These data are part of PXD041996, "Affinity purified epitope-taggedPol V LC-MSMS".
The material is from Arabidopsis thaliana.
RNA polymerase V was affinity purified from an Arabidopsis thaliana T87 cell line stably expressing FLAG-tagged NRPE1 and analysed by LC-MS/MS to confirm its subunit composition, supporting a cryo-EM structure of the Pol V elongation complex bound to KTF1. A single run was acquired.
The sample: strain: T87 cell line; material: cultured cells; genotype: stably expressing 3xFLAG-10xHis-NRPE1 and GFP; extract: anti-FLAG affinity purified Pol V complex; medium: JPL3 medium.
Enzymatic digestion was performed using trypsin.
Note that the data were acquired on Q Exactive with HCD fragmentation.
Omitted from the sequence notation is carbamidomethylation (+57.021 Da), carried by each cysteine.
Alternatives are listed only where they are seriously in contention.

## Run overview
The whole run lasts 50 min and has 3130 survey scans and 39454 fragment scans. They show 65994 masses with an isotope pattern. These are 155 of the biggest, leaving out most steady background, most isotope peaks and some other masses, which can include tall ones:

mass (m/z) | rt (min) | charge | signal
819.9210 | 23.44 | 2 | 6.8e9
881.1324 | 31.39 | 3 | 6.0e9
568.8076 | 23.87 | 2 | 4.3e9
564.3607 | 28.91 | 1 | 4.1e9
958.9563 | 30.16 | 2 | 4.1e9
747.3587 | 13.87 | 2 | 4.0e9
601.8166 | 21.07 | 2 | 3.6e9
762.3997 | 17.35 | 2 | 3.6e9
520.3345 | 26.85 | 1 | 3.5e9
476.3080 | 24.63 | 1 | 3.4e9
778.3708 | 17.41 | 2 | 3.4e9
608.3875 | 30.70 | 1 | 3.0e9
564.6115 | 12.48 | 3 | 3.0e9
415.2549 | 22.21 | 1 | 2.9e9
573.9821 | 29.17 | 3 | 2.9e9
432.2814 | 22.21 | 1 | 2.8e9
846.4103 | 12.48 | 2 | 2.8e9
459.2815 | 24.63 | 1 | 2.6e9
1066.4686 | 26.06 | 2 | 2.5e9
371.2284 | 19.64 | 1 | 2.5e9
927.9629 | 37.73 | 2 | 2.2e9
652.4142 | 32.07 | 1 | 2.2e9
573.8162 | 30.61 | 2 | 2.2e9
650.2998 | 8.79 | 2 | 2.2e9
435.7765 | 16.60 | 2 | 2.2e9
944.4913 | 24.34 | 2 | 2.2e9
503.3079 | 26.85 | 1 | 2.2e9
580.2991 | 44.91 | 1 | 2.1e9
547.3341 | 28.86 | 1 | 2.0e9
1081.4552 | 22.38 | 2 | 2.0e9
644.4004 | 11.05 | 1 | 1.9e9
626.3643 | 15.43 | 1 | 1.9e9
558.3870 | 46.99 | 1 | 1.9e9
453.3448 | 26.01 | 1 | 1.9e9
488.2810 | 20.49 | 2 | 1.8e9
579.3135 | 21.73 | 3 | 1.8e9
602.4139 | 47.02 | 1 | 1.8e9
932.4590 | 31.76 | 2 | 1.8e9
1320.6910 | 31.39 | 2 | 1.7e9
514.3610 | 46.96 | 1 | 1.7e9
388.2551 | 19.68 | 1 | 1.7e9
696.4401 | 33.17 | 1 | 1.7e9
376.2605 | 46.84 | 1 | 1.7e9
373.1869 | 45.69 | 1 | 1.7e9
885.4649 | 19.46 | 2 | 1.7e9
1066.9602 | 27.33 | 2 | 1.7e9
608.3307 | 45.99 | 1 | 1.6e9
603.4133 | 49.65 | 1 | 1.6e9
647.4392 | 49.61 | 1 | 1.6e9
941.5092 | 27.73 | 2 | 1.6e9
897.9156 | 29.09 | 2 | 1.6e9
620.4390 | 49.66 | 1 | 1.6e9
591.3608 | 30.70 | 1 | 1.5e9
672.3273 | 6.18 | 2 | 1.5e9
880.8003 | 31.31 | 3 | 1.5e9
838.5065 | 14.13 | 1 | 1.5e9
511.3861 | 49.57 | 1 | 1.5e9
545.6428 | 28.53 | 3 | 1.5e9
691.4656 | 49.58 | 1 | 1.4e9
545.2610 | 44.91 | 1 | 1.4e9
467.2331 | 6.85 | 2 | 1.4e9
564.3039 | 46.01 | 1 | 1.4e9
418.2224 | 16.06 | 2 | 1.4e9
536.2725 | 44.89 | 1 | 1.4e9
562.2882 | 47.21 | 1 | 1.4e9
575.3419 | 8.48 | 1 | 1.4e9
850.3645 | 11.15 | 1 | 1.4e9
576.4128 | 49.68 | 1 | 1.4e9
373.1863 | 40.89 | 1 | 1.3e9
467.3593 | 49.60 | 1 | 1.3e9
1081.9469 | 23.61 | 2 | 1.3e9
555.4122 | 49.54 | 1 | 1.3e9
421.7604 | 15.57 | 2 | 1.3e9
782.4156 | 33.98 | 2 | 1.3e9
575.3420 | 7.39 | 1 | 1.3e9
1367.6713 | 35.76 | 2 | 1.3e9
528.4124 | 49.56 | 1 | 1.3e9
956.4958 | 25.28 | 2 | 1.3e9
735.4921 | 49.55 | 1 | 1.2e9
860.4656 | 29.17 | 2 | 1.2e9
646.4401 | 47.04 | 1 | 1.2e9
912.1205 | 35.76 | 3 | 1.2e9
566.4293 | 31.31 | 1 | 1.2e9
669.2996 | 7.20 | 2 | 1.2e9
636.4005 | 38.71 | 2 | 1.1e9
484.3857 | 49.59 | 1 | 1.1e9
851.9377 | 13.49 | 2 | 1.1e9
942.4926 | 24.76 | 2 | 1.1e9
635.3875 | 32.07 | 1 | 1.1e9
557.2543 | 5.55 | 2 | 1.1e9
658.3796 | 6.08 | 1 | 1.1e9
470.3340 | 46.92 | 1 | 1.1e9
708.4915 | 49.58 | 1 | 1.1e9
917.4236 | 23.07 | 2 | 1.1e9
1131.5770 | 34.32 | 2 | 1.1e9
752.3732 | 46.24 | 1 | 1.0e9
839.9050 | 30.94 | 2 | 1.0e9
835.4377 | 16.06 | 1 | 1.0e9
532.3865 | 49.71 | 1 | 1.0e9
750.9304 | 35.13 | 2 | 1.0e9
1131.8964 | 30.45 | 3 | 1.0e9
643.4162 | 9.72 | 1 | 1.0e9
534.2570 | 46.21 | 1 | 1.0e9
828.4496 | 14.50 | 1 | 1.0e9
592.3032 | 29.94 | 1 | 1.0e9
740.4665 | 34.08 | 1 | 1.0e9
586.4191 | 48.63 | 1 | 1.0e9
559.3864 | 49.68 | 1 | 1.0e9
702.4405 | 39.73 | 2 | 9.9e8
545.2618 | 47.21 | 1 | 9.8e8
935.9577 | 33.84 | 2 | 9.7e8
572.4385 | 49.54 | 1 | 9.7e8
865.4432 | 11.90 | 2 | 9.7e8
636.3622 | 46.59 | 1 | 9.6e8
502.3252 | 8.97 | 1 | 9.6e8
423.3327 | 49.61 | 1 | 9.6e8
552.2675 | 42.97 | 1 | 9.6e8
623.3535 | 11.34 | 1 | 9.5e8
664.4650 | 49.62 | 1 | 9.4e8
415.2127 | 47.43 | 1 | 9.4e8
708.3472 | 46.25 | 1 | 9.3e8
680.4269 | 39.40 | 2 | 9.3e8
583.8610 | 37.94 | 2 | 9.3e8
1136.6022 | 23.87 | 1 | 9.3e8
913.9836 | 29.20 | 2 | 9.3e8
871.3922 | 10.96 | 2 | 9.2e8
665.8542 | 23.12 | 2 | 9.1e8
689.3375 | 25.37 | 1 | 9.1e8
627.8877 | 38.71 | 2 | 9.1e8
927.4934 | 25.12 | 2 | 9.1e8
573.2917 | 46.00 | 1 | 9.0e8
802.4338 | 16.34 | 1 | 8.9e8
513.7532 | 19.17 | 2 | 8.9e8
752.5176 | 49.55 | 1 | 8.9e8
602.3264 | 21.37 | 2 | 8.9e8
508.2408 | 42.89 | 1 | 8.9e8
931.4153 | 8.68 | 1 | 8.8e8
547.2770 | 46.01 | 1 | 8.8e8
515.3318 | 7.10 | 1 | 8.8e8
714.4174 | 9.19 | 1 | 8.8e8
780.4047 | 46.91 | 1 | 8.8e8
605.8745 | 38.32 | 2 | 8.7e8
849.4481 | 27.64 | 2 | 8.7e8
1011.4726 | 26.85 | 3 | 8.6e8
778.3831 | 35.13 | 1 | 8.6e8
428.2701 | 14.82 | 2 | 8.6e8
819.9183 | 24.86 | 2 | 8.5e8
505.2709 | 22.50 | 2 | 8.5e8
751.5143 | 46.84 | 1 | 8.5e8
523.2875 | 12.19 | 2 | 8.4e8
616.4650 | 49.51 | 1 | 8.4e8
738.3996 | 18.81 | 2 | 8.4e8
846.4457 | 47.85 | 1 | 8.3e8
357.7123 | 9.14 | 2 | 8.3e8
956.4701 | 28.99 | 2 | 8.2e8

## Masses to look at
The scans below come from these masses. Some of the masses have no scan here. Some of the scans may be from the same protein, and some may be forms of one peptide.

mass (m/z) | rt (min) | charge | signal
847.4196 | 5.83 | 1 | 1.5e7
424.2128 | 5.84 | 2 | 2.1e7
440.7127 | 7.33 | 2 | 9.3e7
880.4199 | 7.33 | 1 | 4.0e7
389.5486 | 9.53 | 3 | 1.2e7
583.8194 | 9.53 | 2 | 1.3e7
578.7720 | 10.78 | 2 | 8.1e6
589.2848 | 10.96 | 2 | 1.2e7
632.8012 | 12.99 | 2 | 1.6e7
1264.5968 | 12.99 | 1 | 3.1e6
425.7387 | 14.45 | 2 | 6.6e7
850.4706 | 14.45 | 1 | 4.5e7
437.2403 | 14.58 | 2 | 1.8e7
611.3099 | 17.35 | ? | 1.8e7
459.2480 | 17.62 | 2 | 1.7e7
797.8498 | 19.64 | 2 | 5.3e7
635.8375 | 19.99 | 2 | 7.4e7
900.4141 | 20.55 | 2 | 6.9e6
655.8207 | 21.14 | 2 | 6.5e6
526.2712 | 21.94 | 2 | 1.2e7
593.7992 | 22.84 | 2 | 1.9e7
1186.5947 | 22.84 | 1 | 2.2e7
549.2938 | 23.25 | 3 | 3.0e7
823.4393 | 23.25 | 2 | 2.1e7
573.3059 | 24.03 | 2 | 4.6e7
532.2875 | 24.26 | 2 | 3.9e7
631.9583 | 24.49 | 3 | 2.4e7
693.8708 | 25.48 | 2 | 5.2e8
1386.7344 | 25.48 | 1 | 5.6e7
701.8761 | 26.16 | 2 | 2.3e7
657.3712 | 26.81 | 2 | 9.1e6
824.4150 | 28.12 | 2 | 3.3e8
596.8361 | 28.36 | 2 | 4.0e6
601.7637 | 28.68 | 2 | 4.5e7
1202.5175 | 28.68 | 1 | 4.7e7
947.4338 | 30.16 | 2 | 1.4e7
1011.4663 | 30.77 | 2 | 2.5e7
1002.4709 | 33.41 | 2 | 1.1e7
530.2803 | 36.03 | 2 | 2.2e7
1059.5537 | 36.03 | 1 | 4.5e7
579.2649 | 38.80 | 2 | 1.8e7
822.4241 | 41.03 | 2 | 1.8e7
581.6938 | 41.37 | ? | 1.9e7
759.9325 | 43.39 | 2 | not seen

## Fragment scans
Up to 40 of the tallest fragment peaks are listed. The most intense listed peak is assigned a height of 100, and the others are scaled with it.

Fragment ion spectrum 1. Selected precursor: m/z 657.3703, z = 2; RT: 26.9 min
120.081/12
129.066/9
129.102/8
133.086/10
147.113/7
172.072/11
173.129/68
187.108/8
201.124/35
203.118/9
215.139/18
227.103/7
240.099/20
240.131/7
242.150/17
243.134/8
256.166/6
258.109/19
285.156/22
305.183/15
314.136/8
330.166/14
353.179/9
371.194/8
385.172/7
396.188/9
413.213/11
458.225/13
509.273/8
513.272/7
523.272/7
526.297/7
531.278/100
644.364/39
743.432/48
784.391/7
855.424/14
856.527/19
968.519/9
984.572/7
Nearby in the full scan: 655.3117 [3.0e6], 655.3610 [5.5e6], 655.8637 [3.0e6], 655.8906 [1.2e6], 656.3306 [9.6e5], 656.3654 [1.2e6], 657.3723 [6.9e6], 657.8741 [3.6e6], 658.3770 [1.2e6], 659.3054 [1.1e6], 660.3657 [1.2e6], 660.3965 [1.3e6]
Possible identities: {"SLEQIVLPESAK": "very high"}
Marked peaks:
- y1, 147.113
- y3, 305.183
- y5, 531.278
- y6, 644.364
- y7, 743.432
- y9, 984.572
- b2, 201.124
- b3, 330.166
- b4, 458.225
- y1-18, 129.102
- y5-18, 513.272
- a2, 173.129
- internal LE-28, 215.139
- internal PE, 227.103
- internal EQ-18, 240.099
- internal QI, 242.150
- internal LE, 243.134
- internal EQ, 258.109
- internal PES, 314.136
- internal LEQ, 371.194
- internal PESA, 385.172

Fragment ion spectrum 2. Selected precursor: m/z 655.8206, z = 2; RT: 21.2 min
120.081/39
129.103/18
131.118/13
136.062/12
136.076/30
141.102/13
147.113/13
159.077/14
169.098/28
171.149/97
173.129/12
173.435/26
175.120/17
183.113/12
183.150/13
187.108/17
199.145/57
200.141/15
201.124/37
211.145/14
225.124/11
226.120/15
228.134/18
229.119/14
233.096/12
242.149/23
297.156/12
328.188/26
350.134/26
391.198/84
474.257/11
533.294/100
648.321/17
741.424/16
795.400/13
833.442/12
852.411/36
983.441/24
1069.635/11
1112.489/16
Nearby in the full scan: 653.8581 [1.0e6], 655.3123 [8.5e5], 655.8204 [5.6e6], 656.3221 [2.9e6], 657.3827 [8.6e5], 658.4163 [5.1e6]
Possible identities: {"VVEMGFDPTTSK": "very high"}
Marked peaks:
- y1, 147.113
- y5, 533.294
- y6, 648.321
- y8, 852.411
- y9, 983.441
- y10, 1112.489
- b2, 199.145
- b3, 328.188
- y1-18, 129.103
- a2, 171.149
- internal VE-28, 201.124
- internal VE, 229.119
- immonium F, 120.081

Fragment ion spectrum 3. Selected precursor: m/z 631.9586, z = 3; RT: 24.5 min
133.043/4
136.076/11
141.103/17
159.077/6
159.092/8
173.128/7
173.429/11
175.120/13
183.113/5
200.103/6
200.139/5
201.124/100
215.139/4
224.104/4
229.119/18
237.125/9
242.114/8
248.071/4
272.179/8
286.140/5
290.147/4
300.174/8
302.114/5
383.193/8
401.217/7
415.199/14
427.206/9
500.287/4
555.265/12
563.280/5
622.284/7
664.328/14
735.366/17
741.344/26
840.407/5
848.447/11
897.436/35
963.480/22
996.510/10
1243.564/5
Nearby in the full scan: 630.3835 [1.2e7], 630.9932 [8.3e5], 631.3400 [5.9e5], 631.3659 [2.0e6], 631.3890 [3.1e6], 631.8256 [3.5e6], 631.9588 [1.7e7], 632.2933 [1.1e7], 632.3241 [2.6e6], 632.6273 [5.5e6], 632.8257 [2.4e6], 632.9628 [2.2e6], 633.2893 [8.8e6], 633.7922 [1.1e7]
Possible identities: {"DLGTTYSCVGVWQHDR": "very high"}
Marked peaks:
- y1, 175.120
- y2, 290.147
- y3, 427.206
- y4, 555.265
- y5, 741.344
- y6, 840.407
- y7, 897.436
- y8, 996.510
- y10, 1243.564
- y10^2+, 622.284
- b2, 229.119
- b3, 286.140
- a2, 201.124
- internal GT, 159.077
- internal SC, 248.071
- immonium C(cam), 133.043
- immonium Y, 136.076
- immonium W, 159.092

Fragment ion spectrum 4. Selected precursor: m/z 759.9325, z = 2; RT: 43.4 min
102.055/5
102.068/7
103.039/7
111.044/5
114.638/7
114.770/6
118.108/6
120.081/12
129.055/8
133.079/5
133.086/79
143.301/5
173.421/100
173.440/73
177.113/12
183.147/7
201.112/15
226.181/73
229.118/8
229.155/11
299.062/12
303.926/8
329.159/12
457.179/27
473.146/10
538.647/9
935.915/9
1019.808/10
Possible identities: no reliable match

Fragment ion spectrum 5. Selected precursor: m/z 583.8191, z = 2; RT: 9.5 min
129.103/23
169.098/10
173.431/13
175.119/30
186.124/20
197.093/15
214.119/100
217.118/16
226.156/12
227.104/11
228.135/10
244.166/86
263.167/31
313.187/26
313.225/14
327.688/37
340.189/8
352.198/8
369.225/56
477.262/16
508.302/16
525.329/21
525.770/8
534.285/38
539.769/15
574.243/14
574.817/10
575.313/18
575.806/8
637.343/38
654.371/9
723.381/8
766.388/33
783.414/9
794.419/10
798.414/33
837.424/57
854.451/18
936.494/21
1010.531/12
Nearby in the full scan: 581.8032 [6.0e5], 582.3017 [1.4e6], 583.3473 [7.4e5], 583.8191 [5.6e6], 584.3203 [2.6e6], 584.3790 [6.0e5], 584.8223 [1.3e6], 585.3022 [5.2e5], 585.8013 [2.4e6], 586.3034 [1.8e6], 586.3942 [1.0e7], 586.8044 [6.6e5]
Possible identities: {"VNVAEERPPR": "very high"}
Marked peaks:
- y1, 175.119
- y3, 369.225
- y4, 525.329
- y5, 654.371
- y5^2+, 327.688
- y6, 783.414
- y7, 854.451
- y8^2+, 477.262
- y9^2+, 534.285
- b2, 214.119
- b3, 313.187
- b7, 798.414
- y3-17, 352.198
- y4-17, 508.302
- y5-17, 637.343
- y6-17, 766.388
- y7-17, 837.424
- y8-17, 936.494
- y9-17^2+, 525.770
- b2-17, 197.093
- a2, 186.124
- prec-18^2+, 574.817

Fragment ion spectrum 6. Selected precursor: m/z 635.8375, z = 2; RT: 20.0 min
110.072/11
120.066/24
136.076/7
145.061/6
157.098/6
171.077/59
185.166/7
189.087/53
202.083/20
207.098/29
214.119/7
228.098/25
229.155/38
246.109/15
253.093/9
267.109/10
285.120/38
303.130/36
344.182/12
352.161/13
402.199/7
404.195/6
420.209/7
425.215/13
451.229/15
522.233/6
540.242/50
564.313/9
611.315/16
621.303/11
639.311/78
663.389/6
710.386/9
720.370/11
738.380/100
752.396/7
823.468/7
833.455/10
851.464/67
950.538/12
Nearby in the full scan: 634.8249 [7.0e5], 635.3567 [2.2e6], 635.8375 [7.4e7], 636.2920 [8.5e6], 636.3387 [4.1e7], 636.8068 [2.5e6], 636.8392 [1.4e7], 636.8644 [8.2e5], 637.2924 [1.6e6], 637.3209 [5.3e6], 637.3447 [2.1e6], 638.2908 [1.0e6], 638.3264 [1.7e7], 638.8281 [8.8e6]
Possible identities: {"STVHDVVLVGGST": "very high"}
Marked peaks:
- y1, 120.066
- y2, 207.098
- y5, 420.209
- b2, 189.087
- b4, 425.215
- b5, 540.242
- b6, 639.311
- b7, 738.380
- b8, 851.464
- b9, 950.538
- y3-18, 246.109
- y4-18, 303.130
- y5-18, 402.199
- b2-18, 171.077
- b5-18, 522.233
- b6-18, 621.303
- b7-18, 720.370
- b8-18, 833.455
- a6, 611.315
- a7, 710.386
- a8, 823.468
- internal GS, 145.061
- internal VG, 157.098
- internal GGS, 202.083
- internal VGG, 214.119
- internal HD, 253.093
- internal VHD, 352.161
- internal VHDV, 451.229
- immonium H, 110.072

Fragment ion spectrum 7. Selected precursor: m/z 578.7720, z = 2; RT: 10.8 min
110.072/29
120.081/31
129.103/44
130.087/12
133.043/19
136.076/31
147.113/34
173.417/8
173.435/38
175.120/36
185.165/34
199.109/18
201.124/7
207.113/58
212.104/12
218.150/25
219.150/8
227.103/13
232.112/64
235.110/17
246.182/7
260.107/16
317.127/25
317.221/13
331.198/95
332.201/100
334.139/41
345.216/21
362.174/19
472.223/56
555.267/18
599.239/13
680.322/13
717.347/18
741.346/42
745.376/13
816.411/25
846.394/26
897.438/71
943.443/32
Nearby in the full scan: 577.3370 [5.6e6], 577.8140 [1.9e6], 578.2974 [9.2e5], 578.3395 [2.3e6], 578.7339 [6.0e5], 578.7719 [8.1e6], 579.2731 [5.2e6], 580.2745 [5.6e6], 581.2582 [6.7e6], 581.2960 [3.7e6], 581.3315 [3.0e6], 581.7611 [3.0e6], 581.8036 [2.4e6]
Relative to scan 3, the neutral mass is about 737.32 Da lighter. Shared peaks include scan 3's y1, y4, y5 and y7.
Possible identities: {"CVGVWQHDR": "very high"}
Marked peaks:
- y1, 175.120
- y4, 555.267
- y5, 741.346
- y7, 897.438
- b2, 260.107
- b3, 317.127
- y5-18^2+, 362.174
- a1, 133.043
- a2, 232.112
- immonium H, 110.072

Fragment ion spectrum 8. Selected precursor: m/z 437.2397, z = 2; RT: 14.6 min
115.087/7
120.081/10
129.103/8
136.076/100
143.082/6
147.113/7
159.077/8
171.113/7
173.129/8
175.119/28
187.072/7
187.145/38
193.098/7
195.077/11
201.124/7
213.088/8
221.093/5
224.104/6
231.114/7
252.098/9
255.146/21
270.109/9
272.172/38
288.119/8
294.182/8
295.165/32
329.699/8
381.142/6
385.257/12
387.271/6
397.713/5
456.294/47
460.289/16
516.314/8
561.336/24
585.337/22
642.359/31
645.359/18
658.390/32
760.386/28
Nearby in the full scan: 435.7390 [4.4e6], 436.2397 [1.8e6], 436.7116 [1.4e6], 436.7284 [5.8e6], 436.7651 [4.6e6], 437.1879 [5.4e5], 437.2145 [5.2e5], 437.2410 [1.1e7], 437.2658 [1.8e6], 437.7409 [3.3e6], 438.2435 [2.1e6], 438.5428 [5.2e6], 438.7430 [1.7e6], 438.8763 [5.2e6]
Possible identities: {"IDEELVR": "high"}
Marked peaks:
- y1, 175.119
- y3, 387.271
- y4, 516.314
- y5, 645.359
- y6, 760.386
- a2, 201.124

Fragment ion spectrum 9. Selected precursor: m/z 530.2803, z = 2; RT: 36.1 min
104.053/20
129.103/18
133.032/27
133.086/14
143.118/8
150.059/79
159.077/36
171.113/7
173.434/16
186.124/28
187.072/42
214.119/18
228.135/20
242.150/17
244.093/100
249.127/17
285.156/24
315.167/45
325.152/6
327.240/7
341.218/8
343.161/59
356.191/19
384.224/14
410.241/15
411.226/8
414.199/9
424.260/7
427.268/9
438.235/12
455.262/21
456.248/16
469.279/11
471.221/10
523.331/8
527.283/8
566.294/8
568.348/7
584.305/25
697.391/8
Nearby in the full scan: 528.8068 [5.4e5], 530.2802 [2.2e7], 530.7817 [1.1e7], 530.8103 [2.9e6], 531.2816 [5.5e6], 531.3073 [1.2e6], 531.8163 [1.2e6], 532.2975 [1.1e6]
Possible identities: {"DAGVIAGLNVM": "very high"}
Marked peaks:
- y1, 150.059
- y2, 249.127
- b2, 187.072
- b3, 244.093
- b4, 343.161
- b5, 456.248
- b6, 527.283
- b7, 584.305
- b8, 697.391
- b4-18, 325.152
- b5-18, 438.235
- b7-18, 566.294
- a2, 159.077
- a4, 315.167
- internal GL-28, 143.118
- internal GL, 171.113
- internal NV-28, 186.124
- internal NV, 214.119
- internal LN, 228.135
- internal IAG, 242.150
- internal GLN, 285.156
- internal AGVI, 341.218
- internal AGLN, 356.191
- internal GLNV, 384.224
- immonium M, 104.053

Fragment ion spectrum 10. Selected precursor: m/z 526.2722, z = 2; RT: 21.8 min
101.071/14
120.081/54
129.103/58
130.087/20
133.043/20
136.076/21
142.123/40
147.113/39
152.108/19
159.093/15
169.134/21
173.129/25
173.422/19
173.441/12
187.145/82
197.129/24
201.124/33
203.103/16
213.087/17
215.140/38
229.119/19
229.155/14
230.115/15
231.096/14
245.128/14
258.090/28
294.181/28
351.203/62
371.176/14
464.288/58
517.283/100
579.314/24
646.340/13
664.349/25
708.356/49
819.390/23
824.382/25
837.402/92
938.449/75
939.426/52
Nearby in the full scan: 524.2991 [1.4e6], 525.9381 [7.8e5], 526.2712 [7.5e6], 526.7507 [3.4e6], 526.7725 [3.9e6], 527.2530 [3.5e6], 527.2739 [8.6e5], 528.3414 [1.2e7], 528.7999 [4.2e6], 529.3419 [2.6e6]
Possible identities: {"LTEEDLGFK": "very high"}
Marked peaks:
- y1, 147.113
- y2, 294.181
- y3, 351.203
- y4, 464.288
- y5, 579.314
- y6, 708.356
- y7, 837.402
- y8, 938.449
- b2, 215.140
- y1-18, 129.103
- y1-17, 130.087
- y7-18, 819.390
- b2-18, 197.129
- a2, 187.145
- internal DL-28, 201.124
- internal TE-28, 203.103
- internal TE-18, 213.087
- internal DL, 229.119
- internal TE, 231.096
- immonium F, 120.081

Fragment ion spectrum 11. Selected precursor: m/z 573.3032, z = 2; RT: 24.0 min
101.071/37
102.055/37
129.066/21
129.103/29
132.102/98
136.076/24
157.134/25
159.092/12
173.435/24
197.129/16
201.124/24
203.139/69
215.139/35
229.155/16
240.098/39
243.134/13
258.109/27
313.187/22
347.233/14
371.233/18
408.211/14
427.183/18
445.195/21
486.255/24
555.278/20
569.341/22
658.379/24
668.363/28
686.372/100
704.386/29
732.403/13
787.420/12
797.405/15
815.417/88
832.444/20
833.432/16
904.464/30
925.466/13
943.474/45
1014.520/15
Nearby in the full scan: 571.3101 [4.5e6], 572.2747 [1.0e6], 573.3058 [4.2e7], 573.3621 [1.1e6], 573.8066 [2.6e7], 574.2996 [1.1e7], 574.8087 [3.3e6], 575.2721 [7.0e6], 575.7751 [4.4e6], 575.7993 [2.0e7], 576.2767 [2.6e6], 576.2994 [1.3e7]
Possible identities: {"KIEDSIEQAI": "high"}
Marked peaks:
- y1, 132.102
- y2, 203.139
- b3, 371.233
- b4, 486.255
- b6, 686.372
- b7, 815.417
- b7^2+, 408.211
- b8, 943.474
- b9, 1014.520
- y3-18, 313.187
- b5-18, 555.278
- b6-18, 668.363
- b7-18, 797.405
- b8-18, 925.466
- a6, 658.379
- a7, 787.420
- internal SI, 201.124
- internal IE-28, 215.139
- internal EQ-18, 240.098
- internal IE, 243.134
- internal EQ, 258.109
- internal IEDS, 445.195
- immonium Q, 101.071
- immonium E, 102.055

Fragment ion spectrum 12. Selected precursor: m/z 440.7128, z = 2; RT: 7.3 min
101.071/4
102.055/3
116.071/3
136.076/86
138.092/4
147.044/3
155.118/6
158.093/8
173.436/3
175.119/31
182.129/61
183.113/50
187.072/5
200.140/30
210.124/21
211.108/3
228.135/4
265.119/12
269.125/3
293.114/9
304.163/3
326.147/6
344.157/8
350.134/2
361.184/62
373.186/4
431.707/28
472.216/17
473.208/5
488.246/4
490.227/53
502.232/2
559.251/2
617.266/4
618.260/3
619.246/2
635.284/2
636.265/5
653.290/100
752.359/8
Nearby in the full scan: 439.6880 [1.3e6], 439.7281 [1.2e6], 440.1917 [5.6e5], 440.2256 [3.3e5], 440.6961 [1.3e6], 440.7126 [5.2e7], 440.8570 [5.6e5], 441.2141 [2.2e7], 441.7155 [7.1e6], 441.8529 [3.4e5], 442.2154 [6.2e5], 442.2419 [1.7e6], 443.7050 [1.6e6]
Possible identities: {"QVYEGER": "very high"}
Marked peaks:
- y1, 175.119
- y2, 304.163
- y3, 361.184
- y4, 490.227
- y5, 653.290
- y6, 752.359
- b2, 228.135
- y1-17, 158.093
- y3-17, 344.157
- y4-18, 472.216
- y5-18, 635.284
- y5-17, 636.265
- b2-18, 210.124
- b2-17, 211.108
- b3-18, 373.186
- b4-18, 502.232
- b5-18, 559.251
- a1, 101.071
- a2, 200.140
- prec-18^2+, 431.707
- internal EG, 187.072
- internal YE-28, 265.119
- internal YE, 293.114
- internal YEG, 350.134
- immonium E, 102.055
- immonium Y, 136.076

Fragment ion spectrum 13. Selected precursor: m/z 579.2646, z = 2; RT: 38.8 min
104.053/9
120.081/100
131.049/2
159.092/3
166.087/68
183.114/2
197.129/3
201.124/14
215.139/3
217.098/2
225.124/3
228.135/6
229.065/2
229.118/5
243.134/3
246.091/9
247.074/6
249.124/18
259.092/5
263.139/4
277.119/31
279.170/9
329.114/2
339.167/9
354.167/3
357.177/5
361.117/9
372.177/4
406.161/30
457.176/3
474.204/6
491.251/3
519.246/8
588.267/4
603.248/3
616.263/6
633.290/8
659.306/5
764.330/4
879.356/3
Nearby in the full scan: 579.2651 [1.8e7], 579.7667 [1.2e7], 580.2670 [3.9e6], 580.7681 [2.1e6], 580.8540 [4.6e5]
Possible identities: {"FEELNMDLF": "very high"}
Marked peaks:
- y1, 166.087
- y2, 279.170
- b2, 277.119
- b3, 406.161
- b4, 519.246
- b5, 633.290
- b6, 764.330
- b7, 879.356
- b5-17, 616.263
- a2, 249.124
- a4, 491.251
- internal DL-28, 201.124
- internal EL-28, 215.139
- internal EL-18, 225.124
- internal LN, 228.135
- internal DL, 229.118
- internal EL, 243.134
- internal NM, 246.091
- internal MD, 247.074
- internal EE, 259.092
- internal ELN-18, 339.167
- internal EEL-18, 354.167
- internal ELN, 357.177
- internal NMD, 361.117
- internal EEL, 372.177
- internal LNMD, 474.204
- immonium M, 104.053
- immonium F, 120.081

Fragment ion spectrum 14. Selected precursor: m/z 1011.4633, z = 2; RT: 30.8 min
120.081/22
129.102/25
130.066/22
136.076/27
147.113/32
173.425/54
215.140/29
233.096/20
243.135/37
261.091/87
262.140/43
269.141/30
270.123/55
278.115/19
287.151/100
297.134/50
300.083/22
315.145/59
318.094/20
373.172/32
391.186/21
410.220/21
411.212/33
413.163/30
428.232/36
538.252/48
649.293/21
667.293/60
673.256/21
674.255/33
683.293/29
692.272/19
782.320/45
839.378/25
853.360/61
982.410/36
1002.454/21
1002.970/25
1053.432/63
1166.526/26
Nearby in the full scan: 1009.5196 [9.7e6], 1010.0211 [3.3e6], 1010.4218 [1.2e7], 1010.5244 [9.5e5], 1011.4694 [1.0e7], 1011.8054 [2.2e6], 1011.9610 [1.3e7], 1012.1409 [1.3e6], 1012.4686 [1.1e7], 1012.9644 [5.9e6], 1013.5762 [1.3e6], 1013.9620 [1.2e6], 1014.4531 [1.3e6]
Possible identities: {"QWLEGNQLAEADEFEDK": "very high"}
Marked peaks:
- y1, 147.113
- y2, 262.140
- y3, 391.186
- y4, 538.252
- y5, 667.293
- y6, 782.320
- y7, 853.360
- y8, 982.410
- y9, 1053.432
- y10, 1166.526
- b2, 315.145
- b3, 428.232
- y1-18, 129.102
- y3-18, 373.172
- y5-18, 649.293
- b2-18, 297.134
- b3-18, 410.220
- b7-17, 839.378
- a2, 287.151
- prec-18^2+, 1002.454
- internal LE-28, 215.140
- internal LE, 243.135
- immonium F, 120.081

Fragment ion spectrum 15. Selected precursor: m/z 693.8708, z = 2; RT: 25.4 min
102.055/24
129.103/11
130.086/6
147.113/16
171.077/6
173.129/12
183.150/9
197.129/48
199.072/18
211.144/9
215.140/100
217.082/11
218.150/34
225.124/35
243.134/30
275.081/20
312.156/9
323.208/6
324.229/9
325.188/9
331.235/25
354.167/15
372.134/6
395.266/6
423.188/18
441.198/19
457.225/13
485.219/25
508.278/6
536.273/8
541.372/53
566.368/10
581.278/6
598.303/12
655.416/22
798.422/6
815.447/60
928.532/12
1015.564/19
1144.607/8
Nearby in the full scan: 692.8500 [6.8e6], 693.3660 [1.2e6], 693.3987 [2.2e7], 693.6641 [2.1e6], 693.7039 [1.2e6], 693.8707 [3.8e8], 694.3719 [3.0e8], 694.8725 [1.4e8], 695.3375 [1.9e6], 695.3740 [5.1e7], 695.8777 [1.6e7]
Possible identities: {"ELESICNPIIAK": "very high"}
Marked peaks:
- y1, 147.113
- y2, 218.150
- y3, 331.235
- y5, 541.372
- y6, 655.416
- y7, 815.447
- y8, 928.532
- y9, 1015.564
- y10, 1144.607
- b2, 243.134
- y1-18, 129.103
- y1-17, 130.086
- y7-17, 798.422
- b2-18, 225.124
- b3-18, 354.167
- b4-18, 441.198
- a1, 102.055
- a2, 215.140
- internal PI-28, 183.150
- internal ES-18, 199.072
- internal PI, 211.144
- internal ES, 217.082
- internal CN, 275.081
- internal PII, 324.229
- internal NPI, 325.188
- internal CNP, 372.134
- internal PIIA, 395.266
- internal ICNP, 485.219

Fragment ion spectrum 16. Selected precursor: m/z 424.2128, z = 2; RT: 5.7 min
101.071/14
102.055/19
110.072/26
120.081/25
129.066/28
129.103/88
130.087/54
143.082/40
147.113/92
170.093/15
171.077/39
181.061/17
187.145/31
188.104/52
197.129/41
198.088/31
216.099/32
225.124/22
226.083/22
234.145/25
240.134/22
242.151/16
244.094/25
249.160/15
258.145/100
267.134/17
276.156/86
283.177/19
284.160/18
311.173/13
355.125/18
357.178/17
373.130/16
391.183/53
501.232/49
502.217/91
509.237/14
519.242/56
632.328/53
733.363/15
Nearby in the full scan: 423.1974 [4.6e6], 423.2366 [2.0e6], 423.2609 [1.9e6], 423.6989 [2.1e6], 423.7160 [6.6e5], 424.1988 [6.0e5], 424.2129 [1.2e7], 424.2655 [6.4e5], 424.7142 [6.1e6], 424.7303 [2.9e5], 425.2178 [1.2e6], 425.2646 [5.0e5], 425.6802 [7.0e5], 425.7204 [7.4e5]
Possible identities: {"NTIQDEK": "very high"}
Marked peaks:
- y1, 147.113
- y2, 276.156
- y3, 391.183
- y4, 519.242
- y5, 632.328
- b2, 216.099
- y1-18, 129.103
- y1-17, 130.087
- y2-18, 258.145
- y4-18, 501.232
- y4-17, 502.217
- b2-18, 198.088
- b3-18, 311.173
- a2, 188.104
- internal IQ, 242.151
- internal QD, 244.094
- internal IQD, 357.178
- immonium Q, 101.071
- immonium E, 102.055

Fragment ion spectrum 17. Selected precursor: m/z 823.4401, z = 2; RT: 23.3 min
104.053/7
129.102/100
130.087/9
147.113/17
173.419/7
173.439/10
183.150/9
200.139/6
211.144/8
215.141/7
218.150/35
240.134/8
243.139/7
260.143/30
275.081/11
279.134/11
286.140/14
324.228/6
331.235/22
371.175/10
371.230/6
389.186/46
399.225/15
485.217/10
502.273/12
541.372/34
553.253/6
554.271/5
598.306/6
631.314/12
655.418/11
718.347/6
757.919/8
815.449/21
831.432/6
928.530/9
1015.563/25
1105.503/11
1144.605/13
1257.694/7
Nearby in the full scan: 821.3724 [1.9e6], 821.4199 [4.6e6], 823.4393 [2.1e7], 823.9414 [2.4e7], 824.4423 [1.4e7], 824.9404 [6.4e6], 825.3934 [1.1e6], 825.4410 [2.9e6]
Compared with scan 15, the neutral mass is about 259.14 Da heavier. Recurring here: scan 15's y2, y3, y5, y6, y7, y8, y9 and y10. Moved by the same mass: scan 15's b2 to 502.273 (b4 here).
Possible identities: {"MKELESICNPIIAK": "very high"}
Marked peaks:
- y1, 147.113
- y2, 218.150
- y3, 331.235
- y5, 541.372
- y6, 655.418
- y7, 815.449
- y8, 928.530
- y9, 1015.563
- y10, 1144.605
- y11, 1257.694
- y13^2+, 757.919
- b2, 260.143
- b3, 389.186
- b4, 502.273
- b5, 631.314
- b6, 718.347
- b7, 831.432
- b9, 1105.503
- b9^2+, 553.253
- y1-18, 129.102
- y1-17, 130.087
- y2-18, 200.139
- b3-18, 371.175
- internal PI-28, 183.150
- internal PI, 211.144
- internal CN, 275.081
- internal PII, 324.228
- internal KEL, 371.230
- internal ICNP, 485.217
- immonium M, 104.053

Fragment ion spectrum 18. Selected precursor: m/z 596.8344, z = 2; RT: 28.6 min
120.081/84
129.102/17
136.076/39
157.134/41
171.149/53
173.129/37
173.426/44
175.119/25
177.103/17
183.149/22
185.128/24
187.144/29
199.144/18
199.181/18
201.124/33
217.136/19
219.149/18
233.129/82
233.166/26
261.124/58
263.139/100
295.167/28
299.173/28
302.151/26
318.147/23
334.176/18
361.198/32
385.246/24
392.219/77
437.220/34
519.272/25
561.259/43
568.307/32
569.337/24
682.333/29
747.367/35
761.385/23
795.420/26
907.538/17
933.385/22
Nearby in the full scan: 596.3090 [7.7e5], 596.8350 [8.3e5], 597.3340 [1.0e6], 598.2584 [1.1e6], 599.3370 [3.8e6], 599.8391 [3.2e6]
Possible identities: {"ALNVLYGLSDK": "very high"}
Marked peaks:
- y5, 519.272
- y6, 682.333
- y7, 795.420
- b2, 185.128
- b3, 299.173
- y1-18, 129.102
- a2, 157.134
- immonium Y, 136.076

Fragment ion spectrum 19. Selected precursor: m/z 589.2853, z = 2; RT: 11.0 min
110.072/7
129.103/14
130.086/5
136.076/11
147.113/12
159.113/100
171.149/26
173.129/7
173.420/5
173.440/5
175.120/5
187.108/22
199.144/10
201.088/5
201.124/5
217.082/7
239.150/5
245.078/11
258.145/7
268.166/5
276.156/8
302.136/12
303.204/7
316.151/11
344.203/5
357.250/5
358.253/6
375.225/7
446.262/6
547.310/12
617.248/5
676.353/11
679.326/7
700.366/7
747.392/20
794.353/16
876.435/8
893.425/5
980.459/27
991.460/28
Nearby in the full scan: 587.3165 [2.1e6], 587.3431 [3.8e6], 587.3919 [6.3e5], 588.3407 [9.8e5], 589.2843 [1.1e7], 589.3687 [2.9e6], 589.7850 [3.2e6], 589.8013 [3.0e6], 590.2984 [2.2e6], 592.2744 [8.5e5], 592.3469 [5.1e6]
Possible identities: {"SVDEAETAVEK": "very high"}
Marked peaks:
- y1, 147.113
- y2, 276.156
- y3, 375.225
- y4, 446.262
- y5, 547.310
- y6, 676.353
- y7, 747.392
- y8, 876.435
- y9, 991.460
- b2, 187.108
- b3, 302.136
- y1-18, 129.103
- y1-17, 130.086
- y2-18, 258.145
- a2, 159.113
- internal EA, 201.088
- internal DE-28, 217.082
- internal DE, 245.078

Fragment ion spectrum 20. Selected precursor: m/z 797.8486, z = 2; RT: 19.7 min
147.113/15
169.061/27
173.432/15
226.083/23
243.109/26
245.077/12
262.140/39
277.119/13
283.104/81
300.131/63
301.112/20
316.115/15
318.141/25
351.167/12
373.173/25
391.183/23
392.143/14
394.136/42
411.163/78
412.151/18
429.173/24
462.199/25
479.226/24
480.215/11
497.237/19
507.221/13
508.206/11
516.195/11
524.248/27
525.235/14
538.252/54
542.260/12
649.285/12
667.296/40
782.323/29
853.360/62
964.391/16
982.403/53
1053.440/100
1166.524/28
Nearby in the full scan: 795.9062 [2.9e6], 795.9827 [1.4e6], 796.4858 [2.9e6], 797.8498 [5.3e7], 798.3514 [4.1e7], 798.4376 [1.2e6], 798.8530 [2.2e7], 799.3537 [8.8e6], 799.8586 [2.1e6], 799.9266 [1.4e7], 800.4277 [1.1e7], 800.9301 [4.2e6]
Compared with scan 14, the neutral mass is about 427.23 Da lighter. Shared peaks include that scan's y3, y4, y5, y6, y7, y8, y9 and y10.
Possible identities: {"EGNQLAEADEFEDK": "very high"}
Marked peaks:
- y1, 147.113
- y2, 262.140
- y3, 391.183
- y4, 538.252
- y5, 667.296
- y6, 782.323
- y7, 853.360
- y8, 982.403
- y9, 1053.440
- y10, 1166.524
- b3, 301.112
- b4, 429.173
- b5, 542.260
- y3-18, 373.173
- y5-18, 649.285
- y8-18, 964.391
- b2-18, 169.061
- b3-18, 283.104
- b4-18, 411.163
- b4-17, 412.151
- b5-18, 524.248
- b5-17, 525.235
- internal NQ, 243.109
- internal DE, 245.077
- internal EF, 277.119
- internal GNQ, 300.131
- internal EAD, 316.115
- internal DEF, 392.143

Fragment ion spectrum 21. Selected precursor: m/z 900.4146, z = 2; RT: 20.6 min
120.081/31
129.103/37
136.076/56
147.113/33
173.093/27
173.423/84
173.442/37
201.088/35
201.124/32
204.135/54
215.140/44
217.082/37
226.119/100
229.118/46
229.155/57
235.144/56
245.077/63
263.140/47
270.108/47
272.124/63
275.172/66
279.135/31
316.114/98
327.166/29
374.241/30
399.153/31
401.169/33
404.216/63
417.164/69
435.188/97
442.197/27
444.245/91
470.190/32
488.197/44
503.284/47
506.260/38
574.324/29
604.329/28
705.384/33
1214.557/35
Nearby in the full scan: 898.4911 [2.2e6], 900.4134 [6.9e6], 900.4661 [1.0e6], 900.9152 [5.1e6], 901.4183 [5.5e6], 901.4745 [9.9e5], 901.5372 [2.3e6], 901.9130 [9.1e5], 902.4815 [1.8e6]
Possible identities: {"ATDEAVCNSFTTVEAGK": "very high"}
Marked peaks:
- y1, 147.113
- y2, 204.135
- y3, 275.172
- y4, 404.216
- y5, 503.284
- y6, 604.329
- y7, 705.384
- b2, 173.093
- b4, 417.164
- b5, 488.197
- y1-18, 129.103
- b3-18, 270.108
- b4-18, 399.153
- b5-18, 470.190
- internal DEA, 316.114
- immonium F, 120.081

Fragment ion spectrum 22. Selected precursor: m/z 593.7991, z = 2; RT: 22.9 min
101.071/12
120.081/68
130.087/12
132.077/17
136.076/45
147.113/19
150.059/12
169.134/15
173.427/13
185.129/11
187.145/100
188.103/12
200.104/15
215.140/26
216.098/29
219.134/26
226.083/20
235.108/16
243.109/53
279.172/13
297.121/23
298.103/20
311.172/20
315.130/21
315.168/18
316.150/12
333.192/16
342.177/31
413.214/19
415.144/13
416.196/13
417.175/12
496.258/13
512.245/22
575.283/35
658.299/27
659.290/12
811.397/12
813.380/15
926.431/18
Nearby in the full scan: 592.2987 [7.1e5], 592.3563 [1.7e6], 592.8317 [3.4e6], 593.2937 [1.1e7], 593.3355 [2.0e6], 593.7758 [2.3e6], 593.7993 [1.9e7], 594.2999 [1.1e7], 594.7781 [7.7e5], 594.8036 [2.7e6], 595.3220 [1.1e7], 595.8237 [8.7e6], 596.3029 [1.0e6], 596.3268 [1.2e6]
Possible identities: {"NQVAMNPVNTV": "very high"}
Marked peaks:
- y2, 219.134
- b2, 243.109
- b3, 342.177
- b4, 413.214
- b6, 658.299
- y3-18, 315.168
- y3-17, 316.150
- b2-17, 226.083
- internal NPV, 311.172
- internal VAMN, 416.196
- immonium Q, 101.071

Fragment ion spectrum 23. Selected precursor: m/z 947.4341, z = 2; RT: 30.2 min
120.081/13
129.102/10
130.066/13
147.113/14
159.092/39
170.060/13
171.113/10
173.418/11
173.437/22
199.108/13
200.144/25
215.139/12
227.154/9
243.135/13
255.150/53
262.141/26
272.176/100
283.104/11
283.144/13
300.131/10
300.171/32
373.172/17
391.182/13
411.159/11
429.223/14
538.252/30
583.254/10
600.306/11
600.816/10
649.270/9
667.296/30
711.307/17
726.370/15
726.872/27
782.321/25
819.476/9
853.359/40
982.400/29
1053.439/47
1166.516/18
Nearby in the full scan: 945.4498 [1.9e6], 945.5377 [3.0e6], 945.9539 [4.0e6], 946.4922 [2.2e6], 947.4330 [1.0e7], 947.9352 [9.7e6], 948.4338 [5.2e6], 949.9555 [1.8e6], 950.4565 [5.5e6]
Compared with scan 14, the neutral mass is about 128.06 Da lighter. Recurring here: scan 14's y3, y4, y5, y6, y7, y8, y9 and y10. Shifted by that mass: that scan's b3 to 300.171 (b2 here).
Possible identities: {"WLEGNQLAEADEFEDK": "very high"}
Marked peaks:
- y1, 147.113
- y2, 262.141
- y3, 391.182
- y4, 538.252
- y5, 667.296
- y6, 782.321
- y7, 853.359
- y8, 982.400
- y9, 1053.439
- y10, 1166.516
- b2, 300.171
- y1-18, 129.102
- y3-18, 373.172
- b5-17, 583.254
- b6-17, 711.307
- a2, 272.176
- internal LE-28, 215.139
- internal LE, 243.135
- internal GNQ, 300.131
- immonium F, 120.081
- immonium W, 159.092

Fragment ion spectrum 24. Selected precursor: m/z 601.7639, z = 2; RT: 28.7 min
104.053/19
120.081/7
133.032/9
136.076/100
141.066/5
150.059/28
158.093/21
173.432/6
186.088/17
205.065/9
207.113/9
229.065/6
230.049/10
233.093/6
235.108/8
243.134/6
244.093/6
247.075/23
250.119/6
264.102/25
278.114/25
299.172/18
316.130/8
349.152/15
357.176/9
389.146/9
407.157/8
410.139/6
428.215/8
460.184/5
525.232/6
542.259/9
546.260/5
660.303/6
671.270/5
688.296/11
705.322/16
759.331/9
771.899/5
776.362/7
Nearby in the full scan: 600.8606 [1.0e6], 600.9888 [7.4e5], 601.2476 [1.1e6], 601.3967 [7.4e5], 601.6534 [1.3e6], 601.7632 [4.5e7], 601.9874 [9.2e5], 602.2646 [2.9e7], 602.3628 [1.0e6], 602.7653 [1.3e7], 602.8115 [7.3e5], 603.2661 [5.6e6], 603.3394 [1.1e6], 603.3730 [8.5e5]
Possible identities: {"NALENYAYNM": "very high"}
Marked peaks:
- y1, 150.059
- y2, 264.102
- b2, 186.088
- b3, 299.172
- b4, 428.215
- b5, 542.259
- b6, 705.322
- b7, 776.362
- y2-17, 247.075
- y3-17, 410.139
- b5-17, 525.232
- b6-17, 688.296
- b7-17, 759.331
- a2, 158.093
- internal YA-28, 207.113
- internal YA, 235.108
- internal LE, 243.134
- internal EN, 244.093
- internal NY-28, 250.119
- internal NY, 278.114
- internal NYA, 349.152
- internal LEN, 357.176
- internal ENY-18, 389.146
- internal ENY, 407.157
- immonium M, 104.053
- immonium Y, 136.076

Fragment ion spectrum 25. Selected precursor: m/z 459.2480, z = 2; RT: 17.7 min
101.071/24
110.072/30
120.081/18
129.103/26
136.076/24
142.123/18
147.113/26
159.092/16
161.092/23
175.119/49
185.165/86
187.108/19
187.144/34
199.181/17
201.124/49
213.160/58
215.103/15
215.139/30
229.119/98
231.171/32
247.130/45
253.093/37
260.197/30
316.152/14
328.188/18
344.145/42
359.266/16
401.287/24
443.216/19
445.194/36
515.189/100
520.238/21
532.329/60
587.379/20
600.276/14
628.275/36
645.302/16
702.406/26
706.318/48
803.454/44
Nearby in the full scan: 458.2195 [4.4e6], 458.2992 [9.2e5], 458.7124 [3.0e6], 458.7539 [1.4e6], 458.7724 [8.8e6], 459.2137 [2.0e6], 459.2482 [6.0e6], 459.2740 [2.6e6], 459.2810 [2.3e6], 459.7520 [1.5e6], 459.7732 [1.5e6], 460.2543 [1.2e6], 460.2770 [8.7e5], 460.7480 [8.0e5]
Possible identities: {"GDNVMIIR": "high"}
Marked peaks:
- y1, 175.119
- y3, 401.287
- y4, 532.329

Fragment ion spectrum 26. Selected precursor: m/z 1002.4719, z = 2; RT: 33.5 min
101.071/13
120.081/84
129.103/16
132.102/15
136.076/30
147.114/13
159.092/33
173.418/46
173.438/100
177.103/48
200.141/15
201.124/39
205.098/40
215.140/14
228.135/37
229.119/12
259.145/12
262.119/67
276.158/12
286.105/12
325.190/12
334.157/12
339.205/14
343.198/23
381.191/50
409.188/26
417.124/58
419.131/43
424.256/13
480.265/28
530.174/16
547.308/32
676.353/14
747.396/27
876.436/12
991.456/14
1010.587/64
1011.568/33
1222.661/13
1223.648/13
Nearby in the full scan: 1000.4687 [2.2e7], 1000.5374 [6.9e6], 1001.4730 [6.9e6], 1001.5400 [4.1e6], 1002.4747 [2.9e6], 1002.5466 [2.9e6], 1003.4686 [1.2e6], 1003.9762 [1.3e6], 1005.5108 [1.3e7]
Against scan 19, the neutral mass is about 826.37 Da heavier. The peaks in common include scan 19's y1, y2, y5, y6, y7, y8 and y9.
Possible identities: {"GFGFVTMSSVDEAETAVEK": "very high"}
Marked peaks:
- y1, 147.114
- y2, 276.158
- y5, 547.308
- y6, 676.353
- y7, 747.396
- y8, 876.436
- y9, 991.456
- b2, 205.098
- b3, 262.119
- b4, 409.188
- y1-18, 129.103
- a2, 177.103
- a4, 381.191
- immonium F, 120.081

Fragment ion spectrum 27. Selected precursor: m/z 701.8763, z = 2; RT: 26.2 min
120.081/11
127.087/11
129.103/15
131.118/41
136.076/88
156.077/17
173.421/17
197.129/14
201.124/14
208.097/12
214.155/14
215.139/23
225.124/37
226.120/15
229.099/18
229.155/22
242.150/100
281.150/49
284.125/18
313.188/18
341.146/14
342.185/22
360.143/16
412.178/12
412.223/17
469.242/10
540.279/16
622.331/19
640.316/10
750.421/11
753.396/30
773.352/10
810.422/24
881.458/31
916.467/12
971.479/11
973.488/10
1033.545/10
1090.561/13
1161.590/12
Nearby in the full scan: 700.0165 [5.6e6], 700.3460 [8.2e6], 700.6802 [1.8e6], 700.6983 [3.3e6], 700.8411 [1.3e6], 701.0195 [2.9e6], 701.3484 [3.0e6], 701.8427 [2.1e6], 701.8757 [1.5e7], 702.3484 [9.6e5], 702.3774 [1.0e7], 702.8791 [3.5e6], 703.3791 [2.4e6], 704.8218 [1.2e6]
Possible identities: {"IQAGPADKPMIYV": "very high"}
Marked peaks:
- y2, 281.150
- y5, 622.331
- y6, 750.421
- y9, 1033.545
- y10, 1090.561
- y11, 1161.590
- b2, 242.150
- b3, 313.188
- b2-17, 225.124
- a2, 214.155
- internal AGP, 226.120
- internal PM, 229.099
- internal PAD, 284.125
- internal GPAD, 341.146
- internal PMI, 342.185
- internal PADK, 412.223
- internal PADKPM, 640.316
- immonium Y, 136.076

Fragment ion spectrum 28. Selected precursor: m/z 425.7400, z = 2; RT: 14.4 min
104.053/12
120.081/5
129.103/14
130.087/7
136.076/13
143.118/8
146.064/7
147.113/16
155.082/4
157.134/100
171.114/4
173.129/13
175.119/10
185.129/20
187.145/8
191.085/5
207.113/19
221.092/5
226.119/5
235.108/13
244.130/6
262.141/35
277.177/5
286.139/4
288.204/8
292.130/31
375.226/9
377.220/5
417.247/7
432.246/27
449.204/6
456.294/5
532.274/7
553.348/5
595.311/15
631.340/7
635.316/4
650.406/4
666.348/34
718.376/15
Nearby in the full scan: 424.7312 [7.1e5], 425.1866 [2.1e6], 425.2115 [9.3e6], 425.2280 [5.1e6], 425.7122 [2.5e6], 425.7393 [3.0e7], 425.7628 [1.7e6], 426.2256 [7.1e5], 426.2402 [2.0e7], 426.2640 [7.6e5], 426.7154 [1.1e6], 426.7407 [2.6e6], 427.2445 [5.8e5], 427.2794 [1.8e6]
Possible identities: {"AIAYGLDK": "very high"}
Marked peaks:
- y1, 147.113
- y2, 262.141
- y3, 375.226
- y4, 432.246
- y5, 595.311
- y6, 666.348
- b2, 185.129
- y1-18, 129.103
- y1-17, 130.087
- y2-18, 244.130
- a2, 157.134
- internal GL-28, 143.118
- internal GL, 171.114
- internal AY-28, 207.113
- internal YG, 221.092
- internal AY, 235.108
- internal GLD, 286.139
- internal AYG, 292.130
- internal YGLD, 449.204
- immonium Y, 136.076

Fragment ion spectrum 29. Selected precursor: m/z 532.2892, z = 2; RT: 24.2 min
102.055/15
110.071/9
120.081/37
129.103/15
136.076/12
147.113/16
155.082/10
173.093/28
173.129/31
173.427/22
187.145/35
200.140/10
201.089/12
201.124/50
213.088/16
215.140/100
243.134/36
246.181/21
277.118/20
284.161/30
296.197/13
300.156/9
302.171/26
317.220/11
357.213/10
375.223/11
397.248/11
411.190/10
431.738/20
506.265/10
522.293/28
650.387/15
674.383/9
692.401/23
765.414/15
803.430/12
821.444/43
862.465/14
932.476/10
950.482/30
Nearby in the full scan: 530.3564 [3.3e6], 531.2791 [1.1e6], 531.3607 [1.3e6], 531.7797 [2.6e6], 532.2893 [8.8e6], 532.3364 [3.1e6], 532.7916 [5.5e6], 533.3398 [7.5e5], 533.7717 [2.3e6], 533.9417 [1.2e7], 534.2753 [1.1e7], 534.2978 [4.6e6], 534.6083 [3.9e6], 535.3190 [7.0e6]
Possible identities: {"IEEGIFEVK": "very high"}
Marked peaks:
- y1, 147.113
- y2, 246.181
- y3, 375.223
- y4, 522.293
- y6, 692.401
- y7, 821.444
- y8, 950.482
- b2, 243.134
- y1-18, 129.103
- y3-18, 357.213
- y6-18, 674.383
- y7-18, 803.430
- y8-18, 932.476
- b4-18, 411.190
- a2, 215.140
- internal FE, 277.118
- internal EGI, 300.156
- immonium E, 102.055
- immonium F, 120.081

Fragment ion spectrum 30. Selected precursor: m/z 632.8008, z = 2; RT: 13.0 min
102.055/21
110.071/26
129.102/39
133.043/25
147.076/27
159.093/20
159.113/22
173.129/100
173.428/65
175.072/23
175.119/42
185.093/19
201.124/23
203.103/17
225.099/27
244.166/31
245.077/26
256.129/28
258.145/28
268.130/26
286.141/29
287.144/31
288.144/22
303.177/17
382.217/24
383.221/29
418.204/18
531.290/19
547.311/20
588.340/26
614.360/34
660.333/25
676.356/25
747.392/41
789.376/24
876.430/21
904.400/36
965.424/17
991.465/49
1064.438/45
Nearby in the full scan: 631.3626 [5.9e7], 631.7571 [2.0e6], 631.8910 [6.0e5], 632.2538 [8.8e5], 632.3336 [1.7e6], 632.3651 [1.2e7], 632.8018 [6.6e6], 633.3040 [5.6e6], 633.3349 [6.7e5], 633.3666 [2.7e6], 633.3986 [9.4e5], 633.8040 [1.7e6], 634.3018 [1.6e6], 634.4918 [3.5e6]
Against scan 19, the neutral mass is about 87.03 Da heavier. Shared peaks include that scan's y5, y6, y7, y8 and y9.
Possible identities: {"SSVDEAETAVEK": "very high"}
Marked peaks:
- y5, 547.311
- y6, 676.356
- y7, 747.392
- y8, 876.430
- y9, 991.465
- b2, 175.072
- y1-18, 129.102
- y2-18, 258.145
- b3-18, 256.129
- a2, 147.076
- immonium E, 102.055

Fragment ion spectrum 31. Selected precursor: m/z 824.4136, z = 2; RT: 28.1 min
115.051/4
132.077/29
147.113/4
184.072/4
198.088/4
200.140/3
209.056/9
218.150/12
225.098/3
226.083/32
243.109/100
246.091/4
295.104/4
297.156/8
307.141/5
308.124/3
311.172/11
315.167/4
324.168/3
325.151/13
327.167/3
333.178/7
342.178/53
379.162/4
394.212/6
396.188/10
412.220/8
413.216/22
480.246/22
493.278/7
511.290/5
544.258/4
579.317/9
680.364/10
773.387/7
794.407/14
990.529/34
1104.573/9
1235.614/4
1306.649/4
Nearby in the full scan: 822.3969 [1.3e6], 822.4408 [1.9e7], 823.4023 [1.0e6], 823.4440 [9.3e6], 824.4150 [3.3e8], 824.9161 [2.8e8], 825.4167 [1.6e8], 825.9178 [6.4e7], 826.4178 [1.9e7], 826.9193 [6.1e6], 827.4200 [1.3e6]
Relative to scan 22, the neutral mass is about 461.23 Da heavier. Recurring here: scan 22's b2, b3 and b4. Moved by the same mass: that scan's y2 to 680.364 (y6 here).
Possible identities: {"NQVAMNPVNTVFDAK": "very high"}
Marked peaks:
- y1, 147.113
- y2, 218.150
- y3, 333.178
- y4, 480.246
- y5, 579.317
- y6, 680.364
- y7, 794.407
- y9, 990.529
- y10, 1104.573
- y11, 1235.614
- y12, 1306.649
- b2, 243.109
- b3, 342.178
- b4, 413.216
- b5, 544.258
- y2-18, 200.140
- y3-18, 315.167
- b2-18, 225.098
- b2-17, 226.083
- b3-18, 324.168
- b3-17, 325.151
- b4-17, 396.188
- internal MN, 246.091
- internal NPV, 311.172
- internal PVNT, 412.220
- internal PVNTV, 511.290

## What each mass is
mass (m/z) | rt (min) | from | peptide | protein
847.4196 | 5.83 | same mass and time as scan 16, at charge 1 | NTIQDEK | HSP70-1
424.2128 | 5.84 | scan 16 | NTIQDEK | HSP70-1
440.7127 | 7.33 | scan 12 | QVYEGER | HSP70-1 (or a close relative)
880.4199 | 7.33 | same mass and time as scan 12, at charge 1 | QVYEGER | HSP70-1 (or a close relative)
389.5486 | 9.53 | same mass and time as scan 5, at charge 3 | VNVAEERPPR | CP31A
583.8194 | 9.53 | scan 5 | VNVAEERPPR | CP31A
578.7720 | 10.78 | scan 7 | CVGVWQHDR | HSP70-1 (or a close relative)
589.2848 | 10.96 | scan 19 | SVDEAETAVEK | CP31A
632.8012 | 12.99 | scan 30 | SSVDEAETAVEK | CP31A
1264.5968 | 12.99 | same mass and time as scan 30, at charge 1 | SSVDEAETAVEK | CP31A
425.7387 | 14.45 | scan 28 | AIAYGLDK | HSP70-1 (or a close relative)
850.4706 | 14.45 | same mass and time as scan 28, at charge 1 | AIAYGLDK | HSP70-1 (or a close relative)
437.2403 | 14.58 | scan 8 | IDEELVR | PHS1 (or a close relative)
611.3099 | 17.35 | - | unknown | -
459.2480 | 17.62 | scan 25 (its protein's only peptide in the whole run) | GDNVMIIR | KOW domain-containing protein (A0A5S9Y745) (rests on one peptide)
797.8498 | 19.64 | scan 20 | EGNQLAEADEFEDK | HSP70-1
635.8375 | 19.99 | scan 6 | STVHDVVLVGGST | HSP70-1
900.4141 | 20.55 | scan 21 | ATDEAVCNSFTTVEAGK | PATL6
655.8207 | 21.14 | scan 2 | VVEMGFDPTTSK | a variant or close relative of hypothetical protein (A0A7G2DZD1)
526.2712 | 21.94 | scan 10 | LTEEDLGFK | PATL6
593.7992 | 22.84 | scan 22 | NQVAMNPVNTV | HSP70-1 (or a close relative)
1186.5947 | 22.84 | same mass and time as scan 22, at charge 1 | NQVAMNPVNTV | HSP70-1 (or a close relative)
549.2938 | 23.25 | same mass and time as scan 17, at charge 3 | MKELESICNPIIAK | HSP70-1 (or a close relative)
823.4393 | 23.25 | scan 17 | MKELESICNPIIAK | HSP70-1 (or a close relative)
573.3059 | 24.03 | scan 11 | KIEDSIEQAI | HSP70-1
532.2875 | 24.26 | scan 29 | IEEGIFEVK | HSP70-1 (or a close relative)
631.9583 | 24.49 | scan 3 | DLGTTYSCVGVWQHDR | HSP70-1 (or a close relative)
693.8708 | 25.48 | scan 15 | ELESICNPIIAK | HSP70-1 (or a close relative)
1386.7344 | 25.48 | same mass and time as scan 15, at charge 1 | ELESICNPIIAK | HSP70-1 (or a close relative)
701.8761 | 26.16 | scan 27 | IQAGPADKPMIYV | HSP70-1
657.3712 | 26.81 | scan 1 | SLEQIVLPESAK | PYD3
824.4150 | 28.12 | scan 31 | NQVAMNPVNTVFDAK | HSP70-1 (or a close relative)
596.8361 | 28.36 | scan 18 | ALNVLYGLSDK | hypothetical protein (A0A7G2DZD1)
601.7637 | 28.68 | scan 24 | NALENYAYNM | HSP70-1 (or a close relative)
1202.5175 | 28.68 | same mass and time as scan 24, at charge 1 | NALENYAYNM | HSP70-1 (or a close relative)
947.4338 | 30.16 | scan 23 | WLEGNQLAEADEFEDK | HSP70-1
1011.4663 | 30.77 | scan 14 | QWLEGNQLAEADEFEDK | HSP70-1
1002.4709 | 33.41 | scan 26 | GFGFVTMSSVDEAETAVEK | CP31A
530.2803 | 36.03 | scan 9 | DAGVIAGLNVM | HSP70-1 (or a close relative)
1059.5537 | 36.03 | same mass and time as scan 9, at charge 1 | DAGVIAGLNVM | HSP70-1 (or a close relative)
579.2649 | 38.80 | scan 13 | FEELNMDLF | HSP70-1 (or a close relative)
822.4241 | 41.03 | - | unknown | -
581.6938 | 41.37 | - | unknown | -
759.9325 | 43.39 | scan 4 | unknown | -

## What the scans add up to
- Scans 2 and 18: 2 peptides of hypothetical protein (AT9943_LOCUS4395, A0A7G2DZD1) or of its close relatives.
- Scans 3, 6, 7, 9, 11, 12, 13, 14, 15, 16, 17, 20, 22, 23, 24, 27, 28, 29 and 31: 19 peptides of Heat shock 70 kDa protein 1 (HSP70-1, P22953). These scans cover residues 13-28, 60-74, 97-109, 164-174, 184-191, 218-226, 308-316, 335-347, 447-453, 546-555, 557-563 and 575-615 of its 651 residues. 12 of the peptides could also come from a close relative.
- Scans 5, 19, 26 and 30: 4 peptides of 31 kDa ribonucleoprotein, chloroplastic (CP31A, Q04836). These scans cover residues 192-210 and 317-326 of its 329 residues.
- Scans 10 and 21: 2 peptides of Patellin-6 (PATL6, Q9SCU1). These scans cover residues 118-126 and 364-380 of its 409 residues.